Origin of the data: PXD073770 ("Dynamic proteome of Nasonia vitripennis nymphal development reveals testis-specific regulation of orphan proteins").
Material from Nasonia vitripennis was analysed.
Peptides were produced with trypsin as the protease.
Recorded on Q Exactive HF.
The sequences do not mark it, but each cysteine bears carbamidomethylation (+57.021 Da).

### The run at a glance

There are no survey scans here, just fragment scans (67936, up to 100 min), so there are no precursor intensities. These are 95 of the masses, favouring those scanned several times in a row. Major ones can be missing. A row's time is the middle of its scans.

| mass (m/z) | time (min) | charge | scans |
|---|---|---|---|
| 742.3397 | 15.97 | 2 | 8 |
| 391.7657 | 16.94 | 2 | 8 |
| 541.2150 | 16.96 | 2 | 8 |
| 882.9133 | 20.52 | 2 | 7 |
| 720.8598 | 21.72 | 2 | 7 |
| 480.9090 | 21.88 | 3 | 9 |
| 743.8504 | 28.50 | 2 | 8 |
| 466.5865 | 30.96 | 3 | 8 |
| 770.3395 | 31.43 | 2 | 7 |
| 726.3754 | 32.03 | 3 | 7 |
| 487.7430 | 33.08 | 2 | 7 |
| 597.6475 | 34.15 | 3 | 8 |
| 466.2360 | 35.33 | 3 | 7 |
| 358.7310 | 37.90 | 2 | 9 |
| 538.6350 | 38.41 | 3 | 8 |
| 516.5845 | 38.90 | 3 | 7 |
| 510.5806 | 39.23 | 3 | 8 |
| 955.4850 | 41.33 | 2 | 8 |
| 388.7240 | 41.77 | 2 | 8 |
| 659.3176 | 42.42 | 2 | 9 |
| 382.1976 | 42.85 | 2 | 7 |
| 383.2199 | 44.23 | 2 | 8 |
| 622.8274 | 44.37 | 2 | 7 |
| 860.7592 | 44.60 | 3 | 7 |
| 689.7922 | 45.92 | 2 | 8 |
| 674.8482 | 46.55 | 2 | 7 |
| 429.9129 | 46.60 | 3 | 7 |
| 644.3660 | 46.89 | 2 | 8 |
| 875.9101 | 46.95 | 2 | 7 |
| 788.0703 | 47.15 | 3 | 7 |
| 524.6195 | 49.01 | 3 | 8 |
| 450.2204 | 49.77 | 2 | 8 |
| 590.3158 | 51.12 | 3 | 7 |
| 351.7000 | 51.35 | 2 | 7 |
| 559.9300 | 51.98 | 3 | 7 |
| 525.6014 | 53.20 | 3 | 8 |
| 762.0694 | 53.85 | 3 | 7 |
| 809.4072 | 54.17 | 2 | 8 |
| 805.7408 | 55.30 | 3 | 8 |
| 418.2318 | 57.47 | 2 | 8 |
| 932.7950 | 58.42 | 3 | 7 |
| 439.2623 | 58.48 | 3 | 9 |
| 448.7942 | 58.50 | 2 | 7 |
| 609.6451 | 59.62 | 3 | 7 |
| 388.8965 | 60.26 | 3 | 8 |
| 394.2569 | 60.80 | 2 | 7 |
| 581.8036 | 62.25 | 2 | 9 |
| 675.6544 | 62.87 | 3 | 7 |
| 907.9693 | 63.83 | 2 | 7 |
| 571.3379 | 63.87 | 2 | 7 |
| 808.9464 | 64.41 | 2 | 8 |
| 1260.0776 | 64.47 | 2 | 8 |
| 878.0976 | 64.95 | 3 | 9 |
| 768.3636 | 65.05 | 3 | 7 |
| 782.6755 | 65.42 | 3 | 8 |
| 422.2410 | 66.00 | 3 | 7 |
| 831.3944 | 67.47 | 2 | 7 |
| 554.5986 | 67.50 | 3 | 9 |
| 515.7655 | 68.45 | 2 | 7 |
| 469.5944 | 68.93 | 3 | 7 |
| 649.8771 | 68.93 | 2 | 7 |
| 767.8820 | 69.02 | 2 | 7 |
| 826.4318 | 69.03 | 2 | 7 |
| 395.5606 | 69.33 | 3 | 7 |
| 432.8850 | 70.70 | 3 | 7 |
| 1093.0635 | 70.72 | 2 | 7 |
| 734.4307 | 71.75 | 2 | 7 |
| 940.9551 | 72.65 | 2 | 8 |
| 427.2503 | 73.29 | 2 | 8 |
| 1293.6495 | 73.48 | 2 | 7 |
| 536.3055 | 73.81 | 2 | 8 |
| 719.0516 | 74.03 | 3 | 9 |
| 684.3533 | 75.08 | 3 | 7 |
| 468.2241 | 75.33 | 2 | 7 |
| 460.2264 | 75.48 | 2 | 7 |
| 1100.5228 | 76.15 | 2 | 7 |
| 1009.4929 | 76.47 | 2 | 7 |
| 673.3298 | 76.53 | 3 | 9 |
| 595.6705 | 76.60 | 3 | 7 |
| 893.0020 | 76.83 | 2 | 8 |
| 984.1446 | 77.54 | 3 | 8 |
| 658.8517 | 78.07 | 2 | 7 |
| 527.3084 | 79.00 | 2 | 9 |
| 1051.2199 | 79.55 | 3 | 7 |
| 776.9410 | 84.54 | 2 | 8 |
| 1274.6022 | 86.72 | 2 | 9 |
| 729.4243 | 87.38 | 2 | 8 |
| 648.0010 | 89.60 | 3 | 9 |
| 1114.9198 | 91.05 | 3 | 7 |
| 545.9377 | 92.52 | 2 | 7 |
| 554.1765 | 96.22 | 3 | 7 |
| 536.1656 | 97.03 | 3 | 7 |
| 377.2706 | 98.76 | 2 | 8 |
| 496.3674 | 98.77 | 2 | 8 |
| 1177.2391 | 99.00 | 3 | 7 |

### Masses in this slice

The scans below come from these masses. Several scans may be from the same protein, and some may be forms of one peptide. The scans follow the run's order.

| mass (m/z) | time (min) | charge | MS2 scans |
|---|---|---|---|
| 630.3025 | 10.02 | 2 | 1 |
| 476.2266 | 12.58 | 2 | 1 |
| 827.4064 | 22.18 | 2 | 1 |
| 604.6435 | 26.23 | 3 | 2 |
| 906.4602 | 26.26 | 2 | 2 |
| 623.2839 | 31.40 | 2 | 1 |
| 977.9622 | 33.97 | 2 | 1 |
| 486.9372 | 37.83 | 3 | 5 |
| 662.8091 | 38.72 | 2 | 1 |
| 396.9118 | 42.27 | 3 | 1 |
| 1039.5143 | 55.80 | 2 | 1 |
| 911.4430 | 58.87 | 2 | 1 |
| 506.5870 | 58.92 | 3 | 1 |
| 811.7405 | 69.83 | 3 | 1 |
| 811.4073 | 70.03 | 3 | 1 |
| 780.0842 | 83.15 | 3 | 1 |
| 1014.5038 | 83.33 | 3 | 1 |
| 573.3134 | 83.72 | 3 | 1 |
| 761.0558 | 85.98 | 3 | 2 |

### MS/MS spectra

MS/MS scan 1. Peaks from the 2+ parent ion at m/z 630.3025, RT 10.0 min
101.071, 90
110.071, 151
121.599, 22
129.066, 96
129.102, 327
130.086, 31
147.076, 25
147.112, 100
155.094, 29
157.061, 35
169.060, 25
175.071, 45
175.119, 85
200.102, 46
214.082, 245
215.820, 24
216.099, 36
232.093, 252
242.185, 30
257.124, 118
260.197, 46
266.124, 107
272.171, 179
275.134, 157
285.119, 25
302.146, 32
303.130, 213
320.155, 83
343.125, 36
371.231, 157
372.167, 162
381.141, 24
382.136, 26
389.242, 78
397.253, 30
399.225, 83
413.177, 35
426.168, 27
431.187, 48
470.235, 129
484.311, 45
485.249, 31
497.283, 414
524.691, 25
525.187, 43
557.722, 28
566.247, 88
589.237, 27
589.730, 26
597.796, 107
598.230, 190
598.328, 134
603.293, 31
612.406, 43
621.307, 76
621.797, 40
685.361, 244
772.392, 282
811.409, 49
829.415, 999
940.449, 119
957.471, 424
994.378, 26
Shortlist: {"SSGAQGSSTPQPR": "very strong, 99%"}
Fragment annotation: 101.071 (imm(Q)) | 129.066 (internal GA) | 147.076 (a2) | 157.061 (b2-H2O) | 175.071 (b2) | 175.119 (y1) | 200.102 (internal AQ) | 214.082 (b3-H2O) | 216.099 (internal SGA) | 232.093 (b3) | 257.124 (internal GAQ) | 272.171 (y2) | 275.134 (a4) | 285.119 (b4-H2O) | 303.130 (b4) | 413.177 (b5-H2O) | 431.187 (b5) | 470.235 (y9-H2O²⁺) | 497.283 (y4) | 598.328 (y5) | 685.361 (y6) | 772.392 (y7) | 811.409 (y8-H2O) | 829.415 (y8) | 940.449 (y9-NH3) | 957.471 (y9)

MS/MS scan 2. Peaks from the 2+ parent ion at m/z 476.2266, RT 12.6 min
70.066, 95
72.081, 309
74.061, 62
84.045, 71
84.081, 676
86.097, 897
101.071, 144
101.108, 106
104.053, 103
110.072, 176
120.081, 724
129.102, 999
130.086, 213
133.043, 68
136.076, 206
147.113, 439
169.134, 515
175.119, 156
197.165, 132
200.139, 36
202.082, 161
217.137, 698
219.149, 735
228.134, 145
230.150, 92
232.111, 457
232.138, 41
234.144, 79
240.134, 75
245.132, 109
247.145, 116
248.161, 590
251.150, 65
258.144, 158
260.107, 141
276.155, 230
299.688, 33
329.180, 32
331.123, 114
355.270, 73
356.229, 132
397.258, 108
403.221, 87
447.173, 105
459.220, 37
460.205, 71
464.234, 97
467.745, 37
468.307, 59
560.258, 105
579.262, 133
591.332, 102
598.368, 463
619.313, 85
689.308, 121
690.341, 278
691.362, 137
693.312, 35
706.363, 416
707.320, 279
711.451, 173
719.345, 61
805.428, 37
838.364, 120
Shortlist: {"IMQDTDTK": "very strong, 99%"}
Fragment annotation: 74.061 (imm(T)) | 84.045 (imm(Q-NH3)) | 84.081 (imm(K-NH3)) | 86.097 (imm(L/I)) | 101.071 (imm(Q)) | 101.108 (imm(K)) | 104.053 (imm(M)) | 129.102 (y1-H2O) | 130.086 (y1-NH3) | 147.113 (y1) | 217.137 (a2) | 230.150 (y2-H2O) | 245.132 (b2) | 248.161 (y2) | 464.234 (y4) | 579.262 (y5) | 689.308 (y6-H2O) | 707.320 (y6) | 838.364 (y7)
Apparently also in the isolation window: FVDGHHIK (2+), giving 247.145 (b2) | 397.258 (y3) | 591.332 (y5) | 693.312 (b6) | 706.363 (y6) | 805.428 (y7)

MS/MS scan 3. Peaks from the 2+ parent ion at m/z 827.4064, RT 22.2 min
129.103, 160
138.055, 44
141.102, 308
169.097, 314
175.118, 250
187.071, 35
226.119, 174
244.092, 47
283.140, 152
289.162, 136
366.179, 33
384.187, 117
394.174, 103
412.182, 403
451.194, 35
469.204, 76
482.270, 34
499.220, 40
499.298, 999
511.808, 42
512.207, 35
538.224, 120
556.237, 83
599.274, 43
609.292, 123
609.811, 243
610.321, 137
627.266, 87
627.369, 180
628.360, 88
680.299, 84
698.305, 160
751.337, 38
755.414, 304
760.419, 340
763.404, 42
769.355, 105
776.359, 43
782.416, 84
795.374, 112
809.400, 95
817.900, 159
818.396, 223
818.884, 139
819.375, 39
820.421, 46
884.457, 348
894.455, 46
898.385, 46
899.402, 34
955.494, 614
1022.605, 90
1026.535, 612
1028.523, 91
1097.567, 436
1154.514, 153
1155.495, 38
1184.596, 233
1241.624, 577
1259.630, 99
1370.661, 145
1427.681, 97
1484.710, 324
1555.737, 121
Shortlist: {"PAGGEGSAAAEQQPINR isolated at M+1": "very strong, 99%"}
Fragment annotation: 141.102 (a2) | 169.097 (b2) | 175.118 (y1) | 187.071 (internal GE) | 226.119 (b3) | 244.092 (internal GGE) | 283.140 (b4) | 289.162 (y2) | 384.187 (a5) | 394.174 (b5-H2O) | 412.182 (b5) | 451.194 (b6-H2O) | 469.204 (b6) | 482.270 (y4-NH3) | 499.298 (y4) | 538.224 (b7-H2O) | 556.237 (b7) | 599.274 (a8) | 610.321 (y5-NH3) | 627.266 (b8) | 680.299 (b9-H2O) | 698.305 (b9) | 751.337 (b10-H2O) | 755.414 (y6) | 769.355 (b10) | 817.900 (p-H2O²⁺) | 818.396 (p-NH3²⁺) | 884.457 (y7) | 898.385 (b11) | 955.494 (y8) | 1026.535 (y9) | 1097.567 (y10) | 1154.514 (b13) | 1184.596 (y11) | 1241.624 (y12) | 1370.661 (y13) | 1427.681 (y14) | 1484.710 (y15) | 1555.737 (y16)

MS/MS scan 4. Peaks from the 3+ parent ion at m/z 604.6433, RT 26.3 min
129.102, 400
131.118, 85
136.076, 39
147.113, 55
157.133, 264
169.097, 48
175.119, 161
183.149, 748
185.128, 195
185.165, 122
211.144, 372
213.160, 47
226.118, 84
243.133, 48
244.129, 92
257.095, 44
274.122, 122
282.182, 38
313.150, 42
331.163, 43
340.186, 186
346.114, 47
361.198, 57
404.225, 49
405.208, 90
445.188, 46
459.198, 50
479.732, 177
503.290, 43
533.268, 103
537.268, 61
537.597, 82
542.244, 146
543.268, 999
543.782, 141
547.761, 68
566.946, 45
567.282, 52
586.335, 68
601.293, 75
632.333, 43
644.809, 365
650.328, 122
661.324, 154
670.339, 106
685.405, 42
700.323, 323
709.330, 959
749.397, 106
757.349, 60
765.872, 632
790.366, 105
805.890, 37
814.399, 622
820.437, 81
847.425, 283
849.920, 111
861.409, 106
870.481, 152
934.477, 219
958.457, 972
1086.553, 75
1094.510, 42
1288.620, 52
Shortlist: {"IAPLESDKPAEQQTER": "very strong, 99%"}
Fragment annotation: 157.133 (a2) | 169.097 (internal AP) | 175.119 (y1) | 183.149 (internal PL-CO) | 185.128 (b2) | 211.144 (internal PL) | 243.133 (internal LE) | 244.129 (internal DK) | 282.182 (b3) | 331.163 (y5²⁺) | 340.186 (internal PLE) | 405.208 (y3) | 479.732 (y8²⁺) | 533.268 (y4) | 542.244 (internal PLESD) | 543.268 (y14³⁺) | 543.782 (y9²⁺) | 566.946 (y15³⁺) | 567.282 (y15³⁺+i) | 601.293 (y10²⁺) | 644.809 (y11²⁺) | 661.324 (y5) | 670.339 (internal PLESDK) | 700.323 (y12-H2O²⁺) | 709.330 (y12²⁺) | 765.872 (y13²⁺) | 790.366 (y6) | 805.890 (y14-NH3²⁺) | 814.399 (y14²⁺) | 849.920 (y15²⁺) | 861.409 (y7) | 958.457 (y8) | 1086.553 (y9) | 1288.620 (y11)
Apparently also in the isolation window: ICNAVM[Oxidation]VTQR (2+), giving 274.122 (b2) | 404.225 (y3) | 459.198 (b4) | 503.290 (y4) | 650.328 (y5) | 749.397 (y6) | 820.437 (y7) | 934.477 (y8) | 1094.510 (y9)

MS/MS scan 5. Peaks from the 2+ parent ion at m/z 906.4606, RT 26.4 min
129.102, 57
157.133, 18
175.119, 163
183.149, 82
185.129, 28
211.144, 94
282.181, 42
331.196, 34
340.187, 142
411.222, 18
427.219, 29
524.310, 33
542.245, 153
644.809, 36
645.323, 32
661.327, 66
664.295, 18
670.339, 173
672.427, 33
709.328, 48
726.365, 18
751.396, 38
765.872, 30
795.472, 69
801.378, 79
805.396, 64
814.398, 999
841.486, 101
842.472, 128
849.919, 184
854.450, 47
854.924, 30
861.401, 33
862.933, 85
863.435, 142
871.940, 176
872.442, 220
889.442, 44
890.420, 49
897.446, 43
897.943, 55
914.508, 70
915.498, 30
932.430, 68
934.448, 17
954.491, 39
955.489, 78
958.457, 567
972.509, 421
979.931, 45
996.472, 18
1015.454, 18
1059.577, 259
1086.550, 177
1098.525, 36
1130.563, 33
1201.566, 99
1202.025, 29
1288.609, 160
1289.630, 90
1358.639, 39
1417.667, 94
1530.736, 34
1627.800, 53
Same neutral mass as scan 4, at another charge and at about the same time. Shared peaks include that scan's y8, y9, y11, y11²⁺, y12²⁺, y13²⁺, y14²⁺ and y15²⁺.
Shortlist: {"IAPLESDKPAEQQTER": "very strong, 99%"}
Fragment annotation: 157.133 (a2) | 175.119 (y1) | 183.149 (internal PL-CO) | 185.129 (b2) | 211.144 (internal PL) | 282.181 (b3) | 340.187 (internal PLE) | 411.222 (internal APLE) | 427.219 (internal PLES) | 524.310 (b5) | 542.245 (internal PLESD) | 644.809 (y11²⁺) | 661.327 (y5) | 670.339 (internal PLESDK) | 709.328 (y12²⁺) | 726.365 (b7) | 765.872 (y13²⁺) | 805.396 (y14-H2O²⁺) | 814.398 (y14²⁺) | 849.919 (y15²⁺) | 854.450 (b8) | 861.401 (y7) | 897.446 (p-H2O²⁺) | 897.943 (p-NH3²⁺) | 958.457 (y8) | 1086.550 (y9) | 1201.566 (y10) | 1288.609 (y11) | 1417.667 (y12) | 1530.736 (y13) | 1627.800 (y14)

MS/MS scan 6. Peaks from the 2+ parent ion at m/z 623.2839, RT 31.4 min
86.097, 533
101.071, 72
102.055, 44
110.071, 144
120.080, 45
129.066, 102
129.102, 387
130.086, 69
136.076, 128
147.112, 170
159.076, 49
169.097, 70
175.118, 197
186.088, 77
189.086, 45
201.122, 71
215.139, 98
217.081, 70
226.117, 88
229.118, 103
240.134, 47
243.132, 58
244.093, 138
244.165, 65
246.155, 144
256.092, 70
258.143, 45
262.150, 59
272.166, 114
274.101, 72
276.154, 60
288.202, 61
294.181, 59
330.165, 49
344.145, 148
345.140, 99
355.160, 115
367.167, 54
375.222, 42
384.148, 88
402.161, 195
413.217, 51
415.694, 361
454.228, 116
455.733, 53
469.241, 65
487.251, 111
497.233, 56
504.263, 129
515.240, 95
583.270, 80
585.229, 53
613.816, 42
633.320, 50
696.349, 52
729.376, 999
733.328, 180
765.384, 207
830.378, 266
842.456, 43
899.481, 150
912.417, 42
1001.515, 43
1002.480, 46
Shortlist: {"IDDAPPGSMDAR isolated at M+1": "very strong, 99%"}
Fragment annotation: 86.097 (imm(L/I)) | 175.118 (y1) | 201.122 (a2) | 229.118 (b2) | 246.155 (y2) | 344.145 (b3) | 367.167 (y7²⁺) | 415.694 (y8²⁺) | 585.229 (internal PPGSMD) | 733.328 (y7) | 830.378 (y8)

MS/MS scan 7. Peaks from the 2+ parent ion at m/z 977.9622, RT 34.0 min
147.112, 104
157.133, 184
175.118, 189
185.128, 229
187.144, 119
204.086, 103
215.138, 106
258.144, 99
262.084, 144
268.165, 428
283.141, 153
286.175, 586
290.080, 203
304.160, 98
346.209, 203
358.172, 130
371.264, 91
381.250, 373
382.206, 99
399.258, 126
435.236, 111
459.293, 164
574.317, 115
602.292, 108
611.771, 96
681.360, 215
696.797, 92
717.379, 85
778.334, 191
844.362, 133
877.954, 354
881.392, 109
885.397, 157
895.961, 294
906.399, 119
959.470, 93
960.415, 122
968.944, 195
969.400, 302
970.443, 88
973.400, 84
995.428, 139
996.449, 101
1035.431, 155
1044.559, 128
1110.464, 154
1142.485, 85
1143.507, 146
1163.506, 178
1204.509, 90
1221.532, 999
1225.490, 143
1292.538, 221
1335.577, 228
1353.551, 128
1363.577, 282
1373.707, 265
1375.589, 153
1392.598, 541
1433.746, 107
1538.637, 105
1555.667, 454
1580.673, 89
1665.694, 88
Shortlist: {"AITIYGNPENCTNACKK isolated at M+1": "very strong, 99%"}
Fragment annotation: 147.112 (y1) | 157.133 (a2) | 185.128 (b2) | 187.144 (internal IT-CO) | 215.138 (internal IT) | 262.084 (internal CT) | 268.165 (b3-H2O) | 286.175 (b3) | 371.264 (a4) | 381.250 (b4-H2O) | 399.258 (b4) | 435.236 (y3) | 696.797 (y12²⁺) | 778.334 (y13²⁺) | 881.392 (y7) | 885.397 (y15²⁺) | 959.470 (b9) | 968.944 (p-NH3²⁺) | 995.428 (y8) | 1204.509 (y10-NH3) | 1221.532 (y10) | 1335.577 (y11) | 1392.598 (y12) | 1538.637 (y13-NH3) | 1555.667 (y13)

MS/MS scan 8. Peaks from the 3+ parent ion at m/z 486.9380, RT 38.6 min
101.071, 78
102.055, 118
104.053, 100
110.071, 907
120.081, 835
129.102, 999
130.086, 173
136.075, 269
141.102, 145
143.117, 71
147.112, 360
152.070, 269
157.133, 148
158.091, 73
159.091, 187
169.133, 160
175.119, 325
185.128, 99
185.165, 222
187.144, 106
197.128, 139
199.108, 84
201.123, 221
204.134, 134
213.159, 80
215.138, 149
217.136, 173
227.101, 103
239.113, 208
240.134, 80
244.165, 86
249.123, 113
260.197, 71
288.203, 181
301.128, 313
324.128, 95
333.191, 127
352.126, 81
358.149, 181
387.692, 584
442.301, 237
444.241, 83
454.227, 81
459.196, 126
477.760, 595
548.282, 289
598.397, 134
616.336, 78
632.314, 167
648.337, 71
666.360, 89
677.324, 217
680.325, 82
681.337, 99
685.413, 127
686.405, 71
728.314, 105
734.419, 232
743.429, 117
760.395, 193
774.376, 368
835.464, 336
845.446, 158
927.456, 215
Shortlist: {"KVTIVGSPESQWK": "very strong, 99%"}
Fragment annotation: 101.071 (imm(Q)) | 102.055 (imm(E)) | 129.102 (y1-H2O) | 130.086 (y1-NH3) | 147.112 (y1) | 159.091 (imm(W)) | 333.191 (y2) | 387.692 (y6²⁺) | 442.301 (b4) | 548.282 (y4) | 648.337 (b12-NH3²⁺) | 677.324 (y5) | 774.376 (y6)

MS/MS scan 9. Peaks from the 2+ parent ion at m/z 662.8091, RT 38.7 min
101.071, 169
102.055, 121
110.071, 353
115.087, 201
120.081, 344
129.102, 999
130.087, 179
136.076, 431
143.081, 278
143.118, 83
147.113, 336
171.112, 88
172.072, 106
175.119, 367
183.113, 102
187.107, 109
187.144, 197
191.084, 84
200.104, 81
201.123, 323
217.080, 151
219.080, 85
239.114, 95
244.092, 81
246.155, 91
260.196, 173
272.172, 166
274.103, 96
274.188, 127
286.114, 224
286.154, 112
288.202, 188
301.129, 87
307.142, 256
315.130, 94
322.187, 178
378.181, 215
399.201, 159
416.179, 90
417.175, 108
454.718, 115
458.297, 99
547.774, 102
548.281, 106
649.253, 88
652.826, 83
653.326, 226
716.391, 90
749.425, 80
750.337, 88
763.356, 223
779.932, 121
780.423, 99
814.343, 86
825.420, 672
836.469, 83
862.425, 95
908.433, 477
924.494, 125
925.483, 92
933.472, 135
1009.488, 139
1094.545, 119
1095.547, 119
Shortlist: {"AAGDTPGDYTDLK isolated at M+1": "strong, 85%", "anything else": "very weak, 15%"}
Fragment annotation: 115.087 (a2) | 129.102 (y1-H2O) | 130.087 (y1-NH3) | 136.076 (imm(Y)) | 143.081 (b2) | 147.113 (y1) | 200.104 (b3) | 244.092 (internal AGD) | 260.196 (y2) | 274.103 (internal GDT) | 315.130 (b4) | 416.179 (b5) | 454.718 (y8²⁺) | 908.433 (y8) | 1009.488 (y9)

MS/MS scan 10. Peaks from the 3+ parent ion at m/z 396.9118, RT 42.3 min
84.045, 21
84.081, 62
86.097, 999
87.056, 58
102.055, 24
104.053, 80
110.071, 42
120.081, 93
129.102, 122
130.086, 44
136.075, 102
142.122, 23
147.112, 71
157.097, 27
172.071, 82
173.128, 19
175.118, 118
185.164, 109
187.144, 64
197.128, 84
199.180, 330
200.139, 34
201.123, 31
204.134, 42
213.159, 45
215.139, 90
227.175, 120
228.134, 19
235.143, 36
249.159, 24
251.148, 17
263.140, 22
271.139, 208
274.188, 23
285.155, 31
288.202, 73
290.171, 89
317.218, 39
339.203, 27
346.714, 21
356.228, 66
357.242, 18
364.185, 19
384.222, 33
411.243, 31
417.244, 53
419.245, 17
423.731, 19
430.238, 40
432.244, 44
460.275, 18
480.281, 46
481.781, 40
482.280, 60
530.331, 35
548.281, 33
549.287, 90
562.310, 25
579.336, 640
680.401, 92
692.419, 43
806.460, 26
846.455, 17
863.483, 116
Shortlist: {"ILVGNLPAHVR": "very strong, 99%"}
Fragment annotation: 86.097 (imm(L/I)) | 87.056 (imm(N)) | 110.071 (imm(H)) | 129.102 (internal VG-CO) | 157.097 (internal VG) | 172.071 (internal GN) | 175.118 (y1) | 185.164 (internal LV-CO) | 199.180 (a2) | 200.139 (internal NL-CO) | 213.159 (internal LV) | 227.175 (b2) | 228.134 (internal NL) | 271.139 (internal VGN) | 274.188 (y2) | 285.155 (internal GNL) | 290.171 (y5²⁺) | 346.714 (y6²⁺) | 384.222 (internal LVGN) | 411.243 (y3) | 423.731 (y8-NH3²⁺) | 432.244 (y8²⁺) | 480.281 (b5-NH3) | 481.781 (y9²⁺) | 482.280 (y4) | 562.310 (y5-NH3) | 579.336 (y5) | 692.419 (y6) | 806.460 (y7) | 846.455 (y8-NH3) | 863.483 (y8)

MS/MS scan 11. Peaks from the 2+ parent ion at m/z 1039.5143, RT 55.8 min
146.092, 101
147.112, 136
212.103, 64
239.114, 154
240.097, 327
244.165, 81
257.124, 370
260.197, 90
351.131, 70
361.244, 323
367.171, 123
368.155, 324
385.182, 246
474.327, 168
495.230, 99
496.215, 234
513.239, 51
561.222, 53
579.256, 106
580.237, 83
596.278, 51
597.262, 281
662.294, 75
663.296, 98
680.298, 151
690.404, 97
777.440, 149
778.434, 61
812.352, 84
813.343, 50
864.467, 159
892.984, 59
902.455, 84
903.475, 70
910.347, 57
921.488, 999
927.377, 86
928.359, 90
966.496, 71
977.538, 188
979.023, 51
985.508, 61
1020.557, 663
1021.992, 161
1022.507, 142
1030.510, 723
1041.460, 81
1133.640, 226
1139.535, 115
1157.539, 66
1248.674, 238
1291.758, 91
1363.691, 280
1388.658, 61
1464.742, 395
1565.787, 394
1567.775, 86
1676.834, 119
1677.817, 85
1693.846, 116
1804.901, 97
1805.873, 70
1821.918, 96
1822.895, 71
Shortlist: {"QQQQTTDDIVGSSSEITLK": "very strong, 99%"}
Fragment annotation: 147.112 (y1) | 239.114 (b2-H2O) | 240.097 (b2-NH3) | 257.124 (b2) | 260.197 (y2) | 361.244 (y3) | 367.171 (b3-H2O) | 368.155 (b3-NH3) | 385.182 (b3) | 474.327 (y4) | 495.230 (b4-H2O) | 496.215 (b4-NH3) | 513.239 (b4) | 596.278 (b5-H2O) | 597.262 (b5-NH3) | 690.404 (y6) | 777.440 (y7) | 812.352 (b7-H2O) | 813.343 (b7-NH3) | 864.467 (y8) | 902.455 (y17-H2O²⁺) | 903.475 (y9-H2O) | 921.488 (y9) | 927.377 (b8-H2O) | 928.359 (b8-NH3) | 1020.557 (y10) | 1030.510 (p-H2O²⁺) | 1133.640 (y11) | 1139.535 (b10-H2O) | 1157.539 (b10) | 1248.674 (y12) | 1363.691 (y13) | 1464.742 (y14) | 1565.787 (y15) | 1676.834 (y16-NH3) | 1693.846 (y16) | 1821.918 (y17)

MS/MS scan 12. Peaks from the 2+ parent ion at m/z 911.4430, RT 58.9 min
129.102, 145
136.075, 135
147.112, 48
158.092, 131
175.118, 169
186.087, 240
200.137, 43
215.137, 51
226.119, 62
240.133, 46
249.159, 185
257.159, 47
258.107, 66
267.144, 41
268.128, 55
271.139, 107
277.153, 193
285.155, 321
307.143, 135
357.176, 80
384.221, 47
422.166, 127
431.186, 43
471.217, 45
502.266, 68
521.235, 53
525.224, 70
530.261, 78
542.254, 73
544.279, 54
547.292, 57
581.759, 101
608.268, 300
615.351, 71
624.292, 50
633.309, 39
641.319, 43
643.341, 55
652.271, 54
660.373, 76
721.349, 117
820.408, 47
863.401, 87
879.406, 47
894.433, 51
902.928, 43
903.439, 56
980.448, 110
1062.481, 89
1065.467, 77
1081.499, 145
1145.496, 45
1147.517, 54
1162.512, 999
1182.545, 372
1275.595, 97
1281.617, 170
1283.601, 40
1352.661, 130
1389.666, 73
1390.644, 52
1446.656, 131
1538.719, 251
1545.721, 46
Shortlist: {"LYVGNLPSDCNEATLR": "very strong, 99%"}
Fragment annotation: 136.075 (imm(Y)) | 158.092 (y1-NH3) | 175.118 (y1) | 249.159 (a2) | 271.139 (internal VGN) | 277.153 (b2) | 384.221 (internal VGNL) | 530.261 (b5-NH3) | 547.292 (b5) | 581.759 (y10²⁺) | 643.341 (b6-NH3) | 660.373 (b6) | 863.401 (y7) | 902.928 (p-NH3²⁺) | 1065.467 (y9) | 1145.496 (y10-NH3) | 1162.512 (y10) | 1275.595 (y11) | 1446.656 (y13) | 1545.721 (y14)
Apparently also in the isolation window: NAVGEAVTTCVISVDCK (2+), giving 147.112 (y1) | 186.087 (b2) | 285.155 (b3) | 307.143 (y2) | 422.166 (y3) | 471.217 (b5) | 521.235 (y4) | 542.254 (b6) | 608.268 (y5) | 641.319 (b7) | 721.349 (y6) | 980.448 (y8) | 1081.499 (y9) | 1182.545 (y10) | 1281.617 (y11) | 1538.719 (y14)

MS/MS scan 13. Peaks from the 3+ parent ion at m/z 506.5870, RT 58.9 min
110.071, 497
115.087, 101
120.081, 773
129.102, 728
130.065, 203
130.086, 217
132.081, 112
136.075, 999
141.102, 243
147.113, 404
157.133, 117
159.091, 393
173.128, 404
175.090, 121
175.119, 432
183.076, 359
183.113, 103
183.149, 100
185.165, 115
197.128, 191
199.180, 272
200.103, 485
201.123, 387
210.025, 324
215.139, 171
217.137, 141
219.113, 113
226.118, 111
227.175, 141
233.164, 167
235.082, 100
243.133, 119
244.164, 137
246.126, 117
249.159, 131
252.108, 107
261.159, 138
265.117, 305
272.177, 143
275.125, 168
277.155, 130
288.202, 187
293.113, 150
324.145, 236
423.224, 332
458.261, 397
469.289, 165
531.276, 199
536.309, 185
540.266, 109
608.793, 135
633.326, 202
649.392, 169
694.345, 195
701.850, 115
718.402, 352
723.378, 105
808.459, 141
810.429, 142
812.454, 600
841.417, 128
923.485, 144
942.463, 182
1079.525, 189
Shortlist: none found

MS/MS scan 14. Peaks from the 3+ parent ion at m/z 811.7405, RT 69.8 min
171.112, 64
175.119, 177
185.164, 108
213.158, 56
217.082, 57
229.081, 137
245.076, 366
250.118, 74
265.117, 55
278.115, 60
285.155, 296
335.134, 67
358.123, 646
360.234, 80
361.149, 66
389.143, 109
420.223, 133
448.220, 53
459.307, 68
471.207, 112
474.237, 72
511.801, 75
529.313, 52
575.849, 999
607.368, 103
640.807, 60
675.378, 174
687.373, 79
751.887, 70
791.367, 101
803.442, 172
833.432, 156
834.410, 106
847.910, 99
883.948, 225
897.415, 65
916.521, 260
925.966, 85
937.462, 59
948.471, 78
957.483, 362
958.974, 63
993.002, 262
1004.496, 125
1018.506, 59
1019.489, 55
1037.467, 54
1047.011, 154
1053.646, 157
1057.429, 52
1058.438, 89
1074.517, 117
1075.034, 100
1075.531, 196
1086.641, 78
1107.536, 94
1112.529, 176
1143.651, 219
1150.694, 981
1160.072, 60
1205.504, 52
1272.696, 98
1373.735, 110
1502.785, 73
Shortlist: {"LGNYAFTYETEGGILQSEVGKR isolated at M+1": "very strong, 99%"}
Fragment annotation: 171.112 (b2) | 175.119 (y1) | 285.155 (b3) | 335.134 (internal GNY) | 360.234 (y3) | 420.223 (a4) | 448.220 (b4) | 459.307 (y4) | 675.378 (y6) | 687.373 (y13²⁺) | 751.887 (y14²⁺) | 803.442 (y7) | 833.432 (y15²⁺) | 883.948 (y16²⁺) | 916.521 (y8) | 948.471 (y17-H2O²⁺) | 957.483 (y17²⁺) | 993.002 (y18²⁺) | 1074.517 (y19²⁺) | 1086.641 (y10) | 1143.651 (y11) | 1160.072 (y21²⁺) | 1272.696 (y12) | 1373.735 (y13) | 1502.785 (y14)

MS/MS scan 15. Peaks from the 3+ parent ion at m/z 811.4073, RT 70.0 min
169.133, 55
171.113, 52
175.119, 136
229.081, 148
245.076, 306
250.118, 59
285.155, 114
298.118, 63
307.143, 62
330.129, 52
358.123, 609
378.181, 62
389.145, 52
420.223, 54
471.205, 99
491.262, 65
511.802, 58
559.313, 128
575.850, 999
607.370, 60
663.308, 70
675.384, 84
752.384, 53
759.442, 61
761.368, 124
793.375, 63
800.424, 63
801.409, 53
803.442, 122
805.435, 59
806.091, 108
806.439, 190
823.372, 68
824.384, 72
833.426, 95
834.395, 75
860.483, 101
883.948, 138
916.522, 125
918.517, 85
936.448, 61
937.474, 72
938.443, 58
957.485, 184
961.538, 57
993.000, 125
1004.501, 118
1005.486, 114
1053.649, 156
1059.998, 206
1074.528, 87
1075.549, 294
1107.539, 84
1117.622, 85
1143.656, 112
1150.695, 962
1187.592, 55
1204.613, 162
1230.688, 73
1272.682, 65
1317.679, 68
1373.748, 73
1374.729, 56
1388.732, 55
Shortlist: {"LGNYAFTYETEGGILQSEVGKR": "very strong, 99%"}
Fragment annotation: 171.113 (b2) | 175.119 (y1) | 285.155 (b3) | 675.384 (y6) | 803.442 (y7) | 833.426 (y15²⁺) | 883.948 (y16²⁺) | 916.522 (y8) | 957.485 (y17²⁺) | 993.000 (y18²⁺) | 1074.528 (y19²⁺) | 1143.656 (y11) | 1272.682 (y12) | 1373.748 (y13)

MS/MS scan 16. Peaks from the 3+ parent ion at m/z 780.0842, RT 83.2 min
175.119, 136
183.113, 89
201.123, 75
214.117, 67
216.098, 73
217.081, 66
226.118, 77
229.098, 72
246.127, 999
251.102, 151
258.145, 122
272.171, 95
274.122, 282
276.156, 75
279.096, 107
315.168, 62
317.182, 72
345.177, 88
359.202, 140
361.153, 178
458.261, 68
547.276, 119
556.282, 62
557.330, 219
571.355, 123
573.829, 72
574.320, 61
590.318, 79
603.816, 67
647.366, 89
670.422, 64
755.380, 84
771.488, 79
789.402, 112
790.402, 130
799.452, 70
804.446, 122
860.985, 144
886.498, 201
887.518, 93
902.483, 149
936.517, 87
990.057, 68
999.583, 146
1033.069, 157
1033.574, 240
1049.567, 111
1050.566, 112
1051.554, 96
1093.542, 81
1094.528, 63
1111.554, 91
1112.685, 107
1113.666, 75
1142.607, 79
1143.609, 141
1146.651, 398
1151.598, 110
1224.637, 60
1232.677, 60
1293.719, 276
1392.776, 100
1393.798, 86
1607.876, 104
Shortlist: {"CLSSGIISQVFPLHELPALEK": "very strong, 99%"}
Fragment annotation: 183.113 (internal LS-H2O) | 201.123 (internal LS) | 216.098 (internal SQ) | 246.127 (a2) | 258.145 (y2-H2O) | 274.122 (b2) | 276.156 (y2) | 315.168 (internal SQV) | 345.177 (internal LSSG) | 361.153 (b3) | 557.330 (y5) | 573.829 (y10²⁺) | 647.366 (y11²⁺) | 799.452 (y7) | 804.446 (y14²⁺) | 860.985 (y15²⁺) | 936.517 (y8) | 1033.069 (y19²⁺) | 1033.574 (y19²⁺+i) | 1146.651 (y10) | 1293.719 (y11) | 1392.776 (y12) | 1607.876 (y14)
Apparently also in the isolation window: FARPPDAPTASILIDSIVLSPR (3+), giving 175.119 (y1) | 272.171 (y2) | 359.202 (y3) | 571.355 (y5) | 755.380 (b7) | 886.498 (y8) | 999.583 (y9) | 1111.554 (b11) | 1224.637 (b12)

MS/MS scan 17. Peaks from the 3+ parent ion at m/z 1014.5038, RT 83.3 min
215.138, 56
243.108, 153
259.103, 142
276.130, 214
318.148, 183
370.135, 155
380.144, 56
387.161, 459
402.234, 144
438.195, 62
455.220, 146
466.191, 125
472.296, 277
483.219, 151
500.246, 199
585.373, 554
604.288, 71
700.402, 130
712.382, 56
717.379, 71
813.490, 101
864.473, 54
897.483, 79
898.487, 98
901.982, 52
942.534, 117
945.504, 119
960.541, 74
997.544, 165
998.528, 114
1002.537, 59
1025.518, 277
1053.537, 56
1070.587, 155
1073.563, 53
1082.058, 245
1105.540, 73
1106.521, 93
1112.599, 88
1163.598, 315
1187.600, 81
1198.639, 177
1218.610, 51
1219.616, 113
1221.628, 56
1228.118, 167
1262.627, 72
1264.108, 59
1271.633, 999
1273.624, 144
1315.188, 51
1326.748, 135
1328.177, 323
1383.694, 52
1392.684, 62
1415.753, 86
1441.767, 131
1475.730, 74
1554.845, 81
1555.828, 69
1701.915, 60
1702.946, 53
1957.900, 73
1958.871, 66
Shortlist: {"SGNQISEYICSTFLDKQQELDLPSLR": "very strong, 99%"}
Fragment annotation: 243.108 (internal NQ) | 259.103 (b3) | 370.135 (b4-NH3) | 380.144 (internal SEY) | 387.161 (b4) | 472.296 (y4) | 483.219 (b5-NH3) | 500.246 (b5) | 585.373 (y5) | 700.402 (y6) | 712.382 (y12-H2O²⁺) | 813.490 (y7) | 901.982 (y15²⁺) | 942.534 (y8) | 945.504 (y16²⁺) | 1025.518 (y17²⁺) | 1053.537 (y9-NH3) | 1070.587 (y9) | 1073.563 (y18-NH3²⁺) | 1082.058 (y18²⁺) | 1163.598 (y19²⁺) | 1198.639 (y10) | 1219.616 (y20-NH3²⁺) | 1228.118 (y20²⁺) | 1262.627 (y21-H2O²⁺) | 1271.633 (y21²⁺) | 1326.748 (y11) | 1328.177 (y22²⁺) | 1383.694 (y23-NH3²⁺) | 1441.767 (y12) | 1554.845 (y13) | 1701.915 (y14)

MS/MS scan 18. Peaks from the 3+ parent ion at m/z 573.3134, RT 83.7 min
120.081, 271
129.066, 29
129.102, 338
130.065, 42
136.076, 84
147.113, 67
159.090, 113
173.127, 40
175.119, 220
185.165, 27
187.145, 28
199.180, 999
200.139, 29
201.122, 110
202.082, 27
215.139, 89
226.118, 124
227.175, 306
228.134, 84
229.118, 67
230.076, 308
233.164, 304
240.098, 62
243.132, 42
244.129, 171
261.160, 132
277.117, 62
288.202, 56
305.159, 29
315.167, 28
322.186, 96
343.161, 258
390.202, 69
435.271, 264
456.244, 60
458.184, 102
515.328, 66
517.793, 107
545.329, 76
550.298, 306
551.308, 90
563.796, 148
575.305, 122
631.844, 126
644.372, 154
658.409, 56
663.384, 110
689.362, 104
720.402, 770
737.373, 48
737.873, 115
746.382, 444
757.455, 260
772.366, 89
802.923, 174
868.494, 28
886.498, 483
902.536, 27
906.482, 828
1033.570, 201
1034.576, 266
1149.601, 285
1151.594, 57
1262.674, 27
Shortlist: {"LLNDIDKWGIDIFR": "very strong, 99%"}
Fragment annotation: 120.081 (imm(F)) | 159.090 (imm(W)) | 175.119 (y1) | 199.180 (a2) | 200.139 (internal LN-CO) | 201.122 (internal DI-CO) | 202.082 (internal ND-CO) | 227.175 (b2) | 228.134 (internal LN) | 229.118 (internal DI) | 230.076 (internal ND) | 233.164 (internal IF-CO) | 244.129 (internal DK) | 261.160 (internal IF) | 305.159 (y2-NH3) | 322.186 (y2) | 343.161 (internal LND) | 435.271 (y3) | 456.244 (b4) | 458.184 (internal NDID) | 517.793 (y8²⁺) | 550.298 (y4) | 575.305 (y9²⁺) | 631.844 (y10²⁺) | 663.384 (y5) | 689.362 (y11²⁺) | 720.402 (y6) | 737.373 (y12-H2O²⁺) | 737.873 (y12-NH3²⁺) | 746.382 (y12²⁺) | 802.923 (y13²⁺) | 906.482 (y7) | 1034.576 (y8) | 1149.601 (y9)

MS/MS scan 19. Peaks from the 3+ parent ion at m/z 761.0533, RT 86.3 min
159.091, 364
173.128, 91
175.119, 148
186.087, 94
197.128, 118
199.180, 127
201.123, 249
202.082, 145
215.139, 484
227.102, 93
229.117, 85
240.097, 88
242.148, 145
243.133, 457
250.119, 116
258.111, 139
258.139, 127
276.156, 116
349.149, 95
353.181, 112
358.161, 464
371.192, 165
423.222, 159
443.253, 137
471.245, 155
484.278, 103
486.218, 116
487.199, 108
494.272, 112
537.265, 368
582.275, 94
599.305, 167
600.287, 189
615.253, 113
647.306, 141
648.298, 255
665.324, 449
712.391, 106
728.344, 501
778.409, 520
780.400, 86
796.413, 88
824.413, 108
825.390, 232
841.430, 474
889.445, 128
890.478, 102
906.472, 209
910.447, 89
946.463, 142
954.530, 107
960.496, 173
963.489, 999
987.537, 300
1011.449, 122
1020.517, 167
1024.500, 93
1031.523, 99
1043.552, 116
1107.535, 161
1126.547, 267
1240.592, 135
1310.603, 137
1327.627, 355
Shortlist: {"IEDIEQLLSNYGQIQNFEK": "very strong, 99%"}
Fragment annotation: 173.128 (internal LS-CO) | 186.087 (internal GQ) | 201.123 (internal LS) | 202.082 (internal SN) | 215.139 (a2) | 229.117 (internal DI) | 240.097 (internal EQ-H2O) | 242.148 (internal QL) | 243.133 (b2) | 258.111 (internal EQ) | 276.156 (y2) | 349.149 (internal YGQ) | 353.181 (internal IEQ-H2O) | 358.161 (b3) | 371.192 (internal IEQ) | 423.222 (y3) | 443.253 (a4) | 471.245 (b4) | 484.278 (internal IEQL) | 486.218 (internal DIEQ) | 537.265 (y4) | 582.275 (b5-H2O) | 600.287 (b5) | 647.306 (y5-H2O) | 648.298 (y5-NH3) | 665.324 (y5) | 728.344 (b6) | 778.409 (y6) | 824.413 (b7-NH3) | 841.430 (b7) | 889.445 (y7-NH3) | 906.472 (y7) | 946.463 (y8-NH3) | 963.489 (y8) | 1126.547 (y9) | 1240.592 (y10) | 1310.603 (y11-NH3) | 1327.627 (y11)

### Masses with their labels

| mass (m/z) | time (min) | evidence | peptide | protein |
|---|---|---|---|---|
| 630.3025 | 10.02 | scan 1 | SSGAQGSSTPQPR | Phosphodiesterase (A0A7M7H5P0) |
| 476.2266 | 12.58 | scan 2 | IMQDTDTK | RRM domain-containing protein (A0A7M7QIR9) |
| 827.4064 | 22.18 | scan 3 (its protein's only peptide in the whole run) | PAGGEGSAAAEQQPINR isolated at M+1 | Anoctamin (A0A7M7IQI9) (rests on one peptide) |
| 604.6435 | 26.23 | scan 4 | IAPLESDKPAEQQTER | RRM domain-containing protein (A0A7M7QIR9) |
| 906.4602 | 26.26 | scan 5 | IAPLESDKPAEQQTER | RRM domain-containing protein (A0A7M7QIR9) |
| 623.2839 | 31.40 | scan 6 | IDDAPPGSMDAR isolated at M+1 | Phosphodiesterase (A0A7M7H5P0) |
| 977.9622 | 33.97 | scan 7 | AITIYGNPENCTNACKK isolated at M+1 | RRM domain-containing protein (A0A7M7QIR9) |
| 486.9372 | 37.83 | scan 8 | KVTIVGSPESQWK | RRM domain-containing protein (A0A7M7QIR9) |
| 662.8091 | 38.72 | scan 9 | AAGDTPGDYTDLK isolated at M+1 | - |
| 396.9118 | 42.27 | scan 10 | ILVGNLPAHVR | RRM domain-containing protein (A0A7M7QIR9) |
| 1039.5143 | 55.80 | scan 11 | QQQQTTDDIVGSSSEITLK | RRM domain-containing protein (A0A7M7QIR9) |
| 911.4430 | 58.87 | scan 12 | LYVGNLPSDCNEATLR | RRM domain-containing protein (A0A7M7QIR9) |
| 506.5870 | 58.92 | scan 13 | unknown | - |
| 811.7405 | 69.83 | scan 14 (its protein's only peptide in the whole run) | LGNYAFTYETEGGILQSEVGKR isolated at M+1 | Uncharacterized protein (A0A7M6UVM7) (rests on one peptide) |
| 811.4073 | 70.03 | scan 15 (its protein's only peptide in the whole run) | LGNYAFTYETEGGILQSEVGKR | Uncharacterized protein (A0A7M6UVM7) (rests on one peptide) |
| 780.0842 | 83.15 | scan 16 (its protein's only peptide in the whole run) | CLSSGIISQVFPLHELPALEK | Anoctamin (A0A7M7IQI9) (rests on one peptide) |
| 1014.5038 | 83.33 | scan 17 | SGNQISEYICSTFLDKQQELDLPSLR | Phosphodiesterase (A0A7M7H5P0) |
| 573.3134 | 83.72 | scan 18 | LLNDIDKWGIDIFR | Phosphodiesterase (A0A7M7H5P0) |
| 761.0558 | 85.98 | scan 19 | IEDIEQLLSNYGQIQNFEK | RRM domain-containing protein (A0A7M7QIR9) |

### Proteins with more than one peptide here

- Scans 1, 6, 17 and 18: 4 peptides of Phosphodiesterase (A0A7M7H5P0). These scans cover residues 474-486, 547-584 and 636-649 of its 1011 residues.
- Scans 2, 4, 5, 7, 8, 10, 11, 12 and 19: 8 peptides of RRM domain-containing protein (A0A7M7QIR9). These scans cover residues 4-19, 106-135, 254-270, 332-350, 372-379 and 520-548 of its 722 residues.
- Scans 3 and 16: 2 peptides of Anoctamin (100119494, A0A7M7IQI9). These scans cover residues 2-18 and 246-266 of its 1175 residues.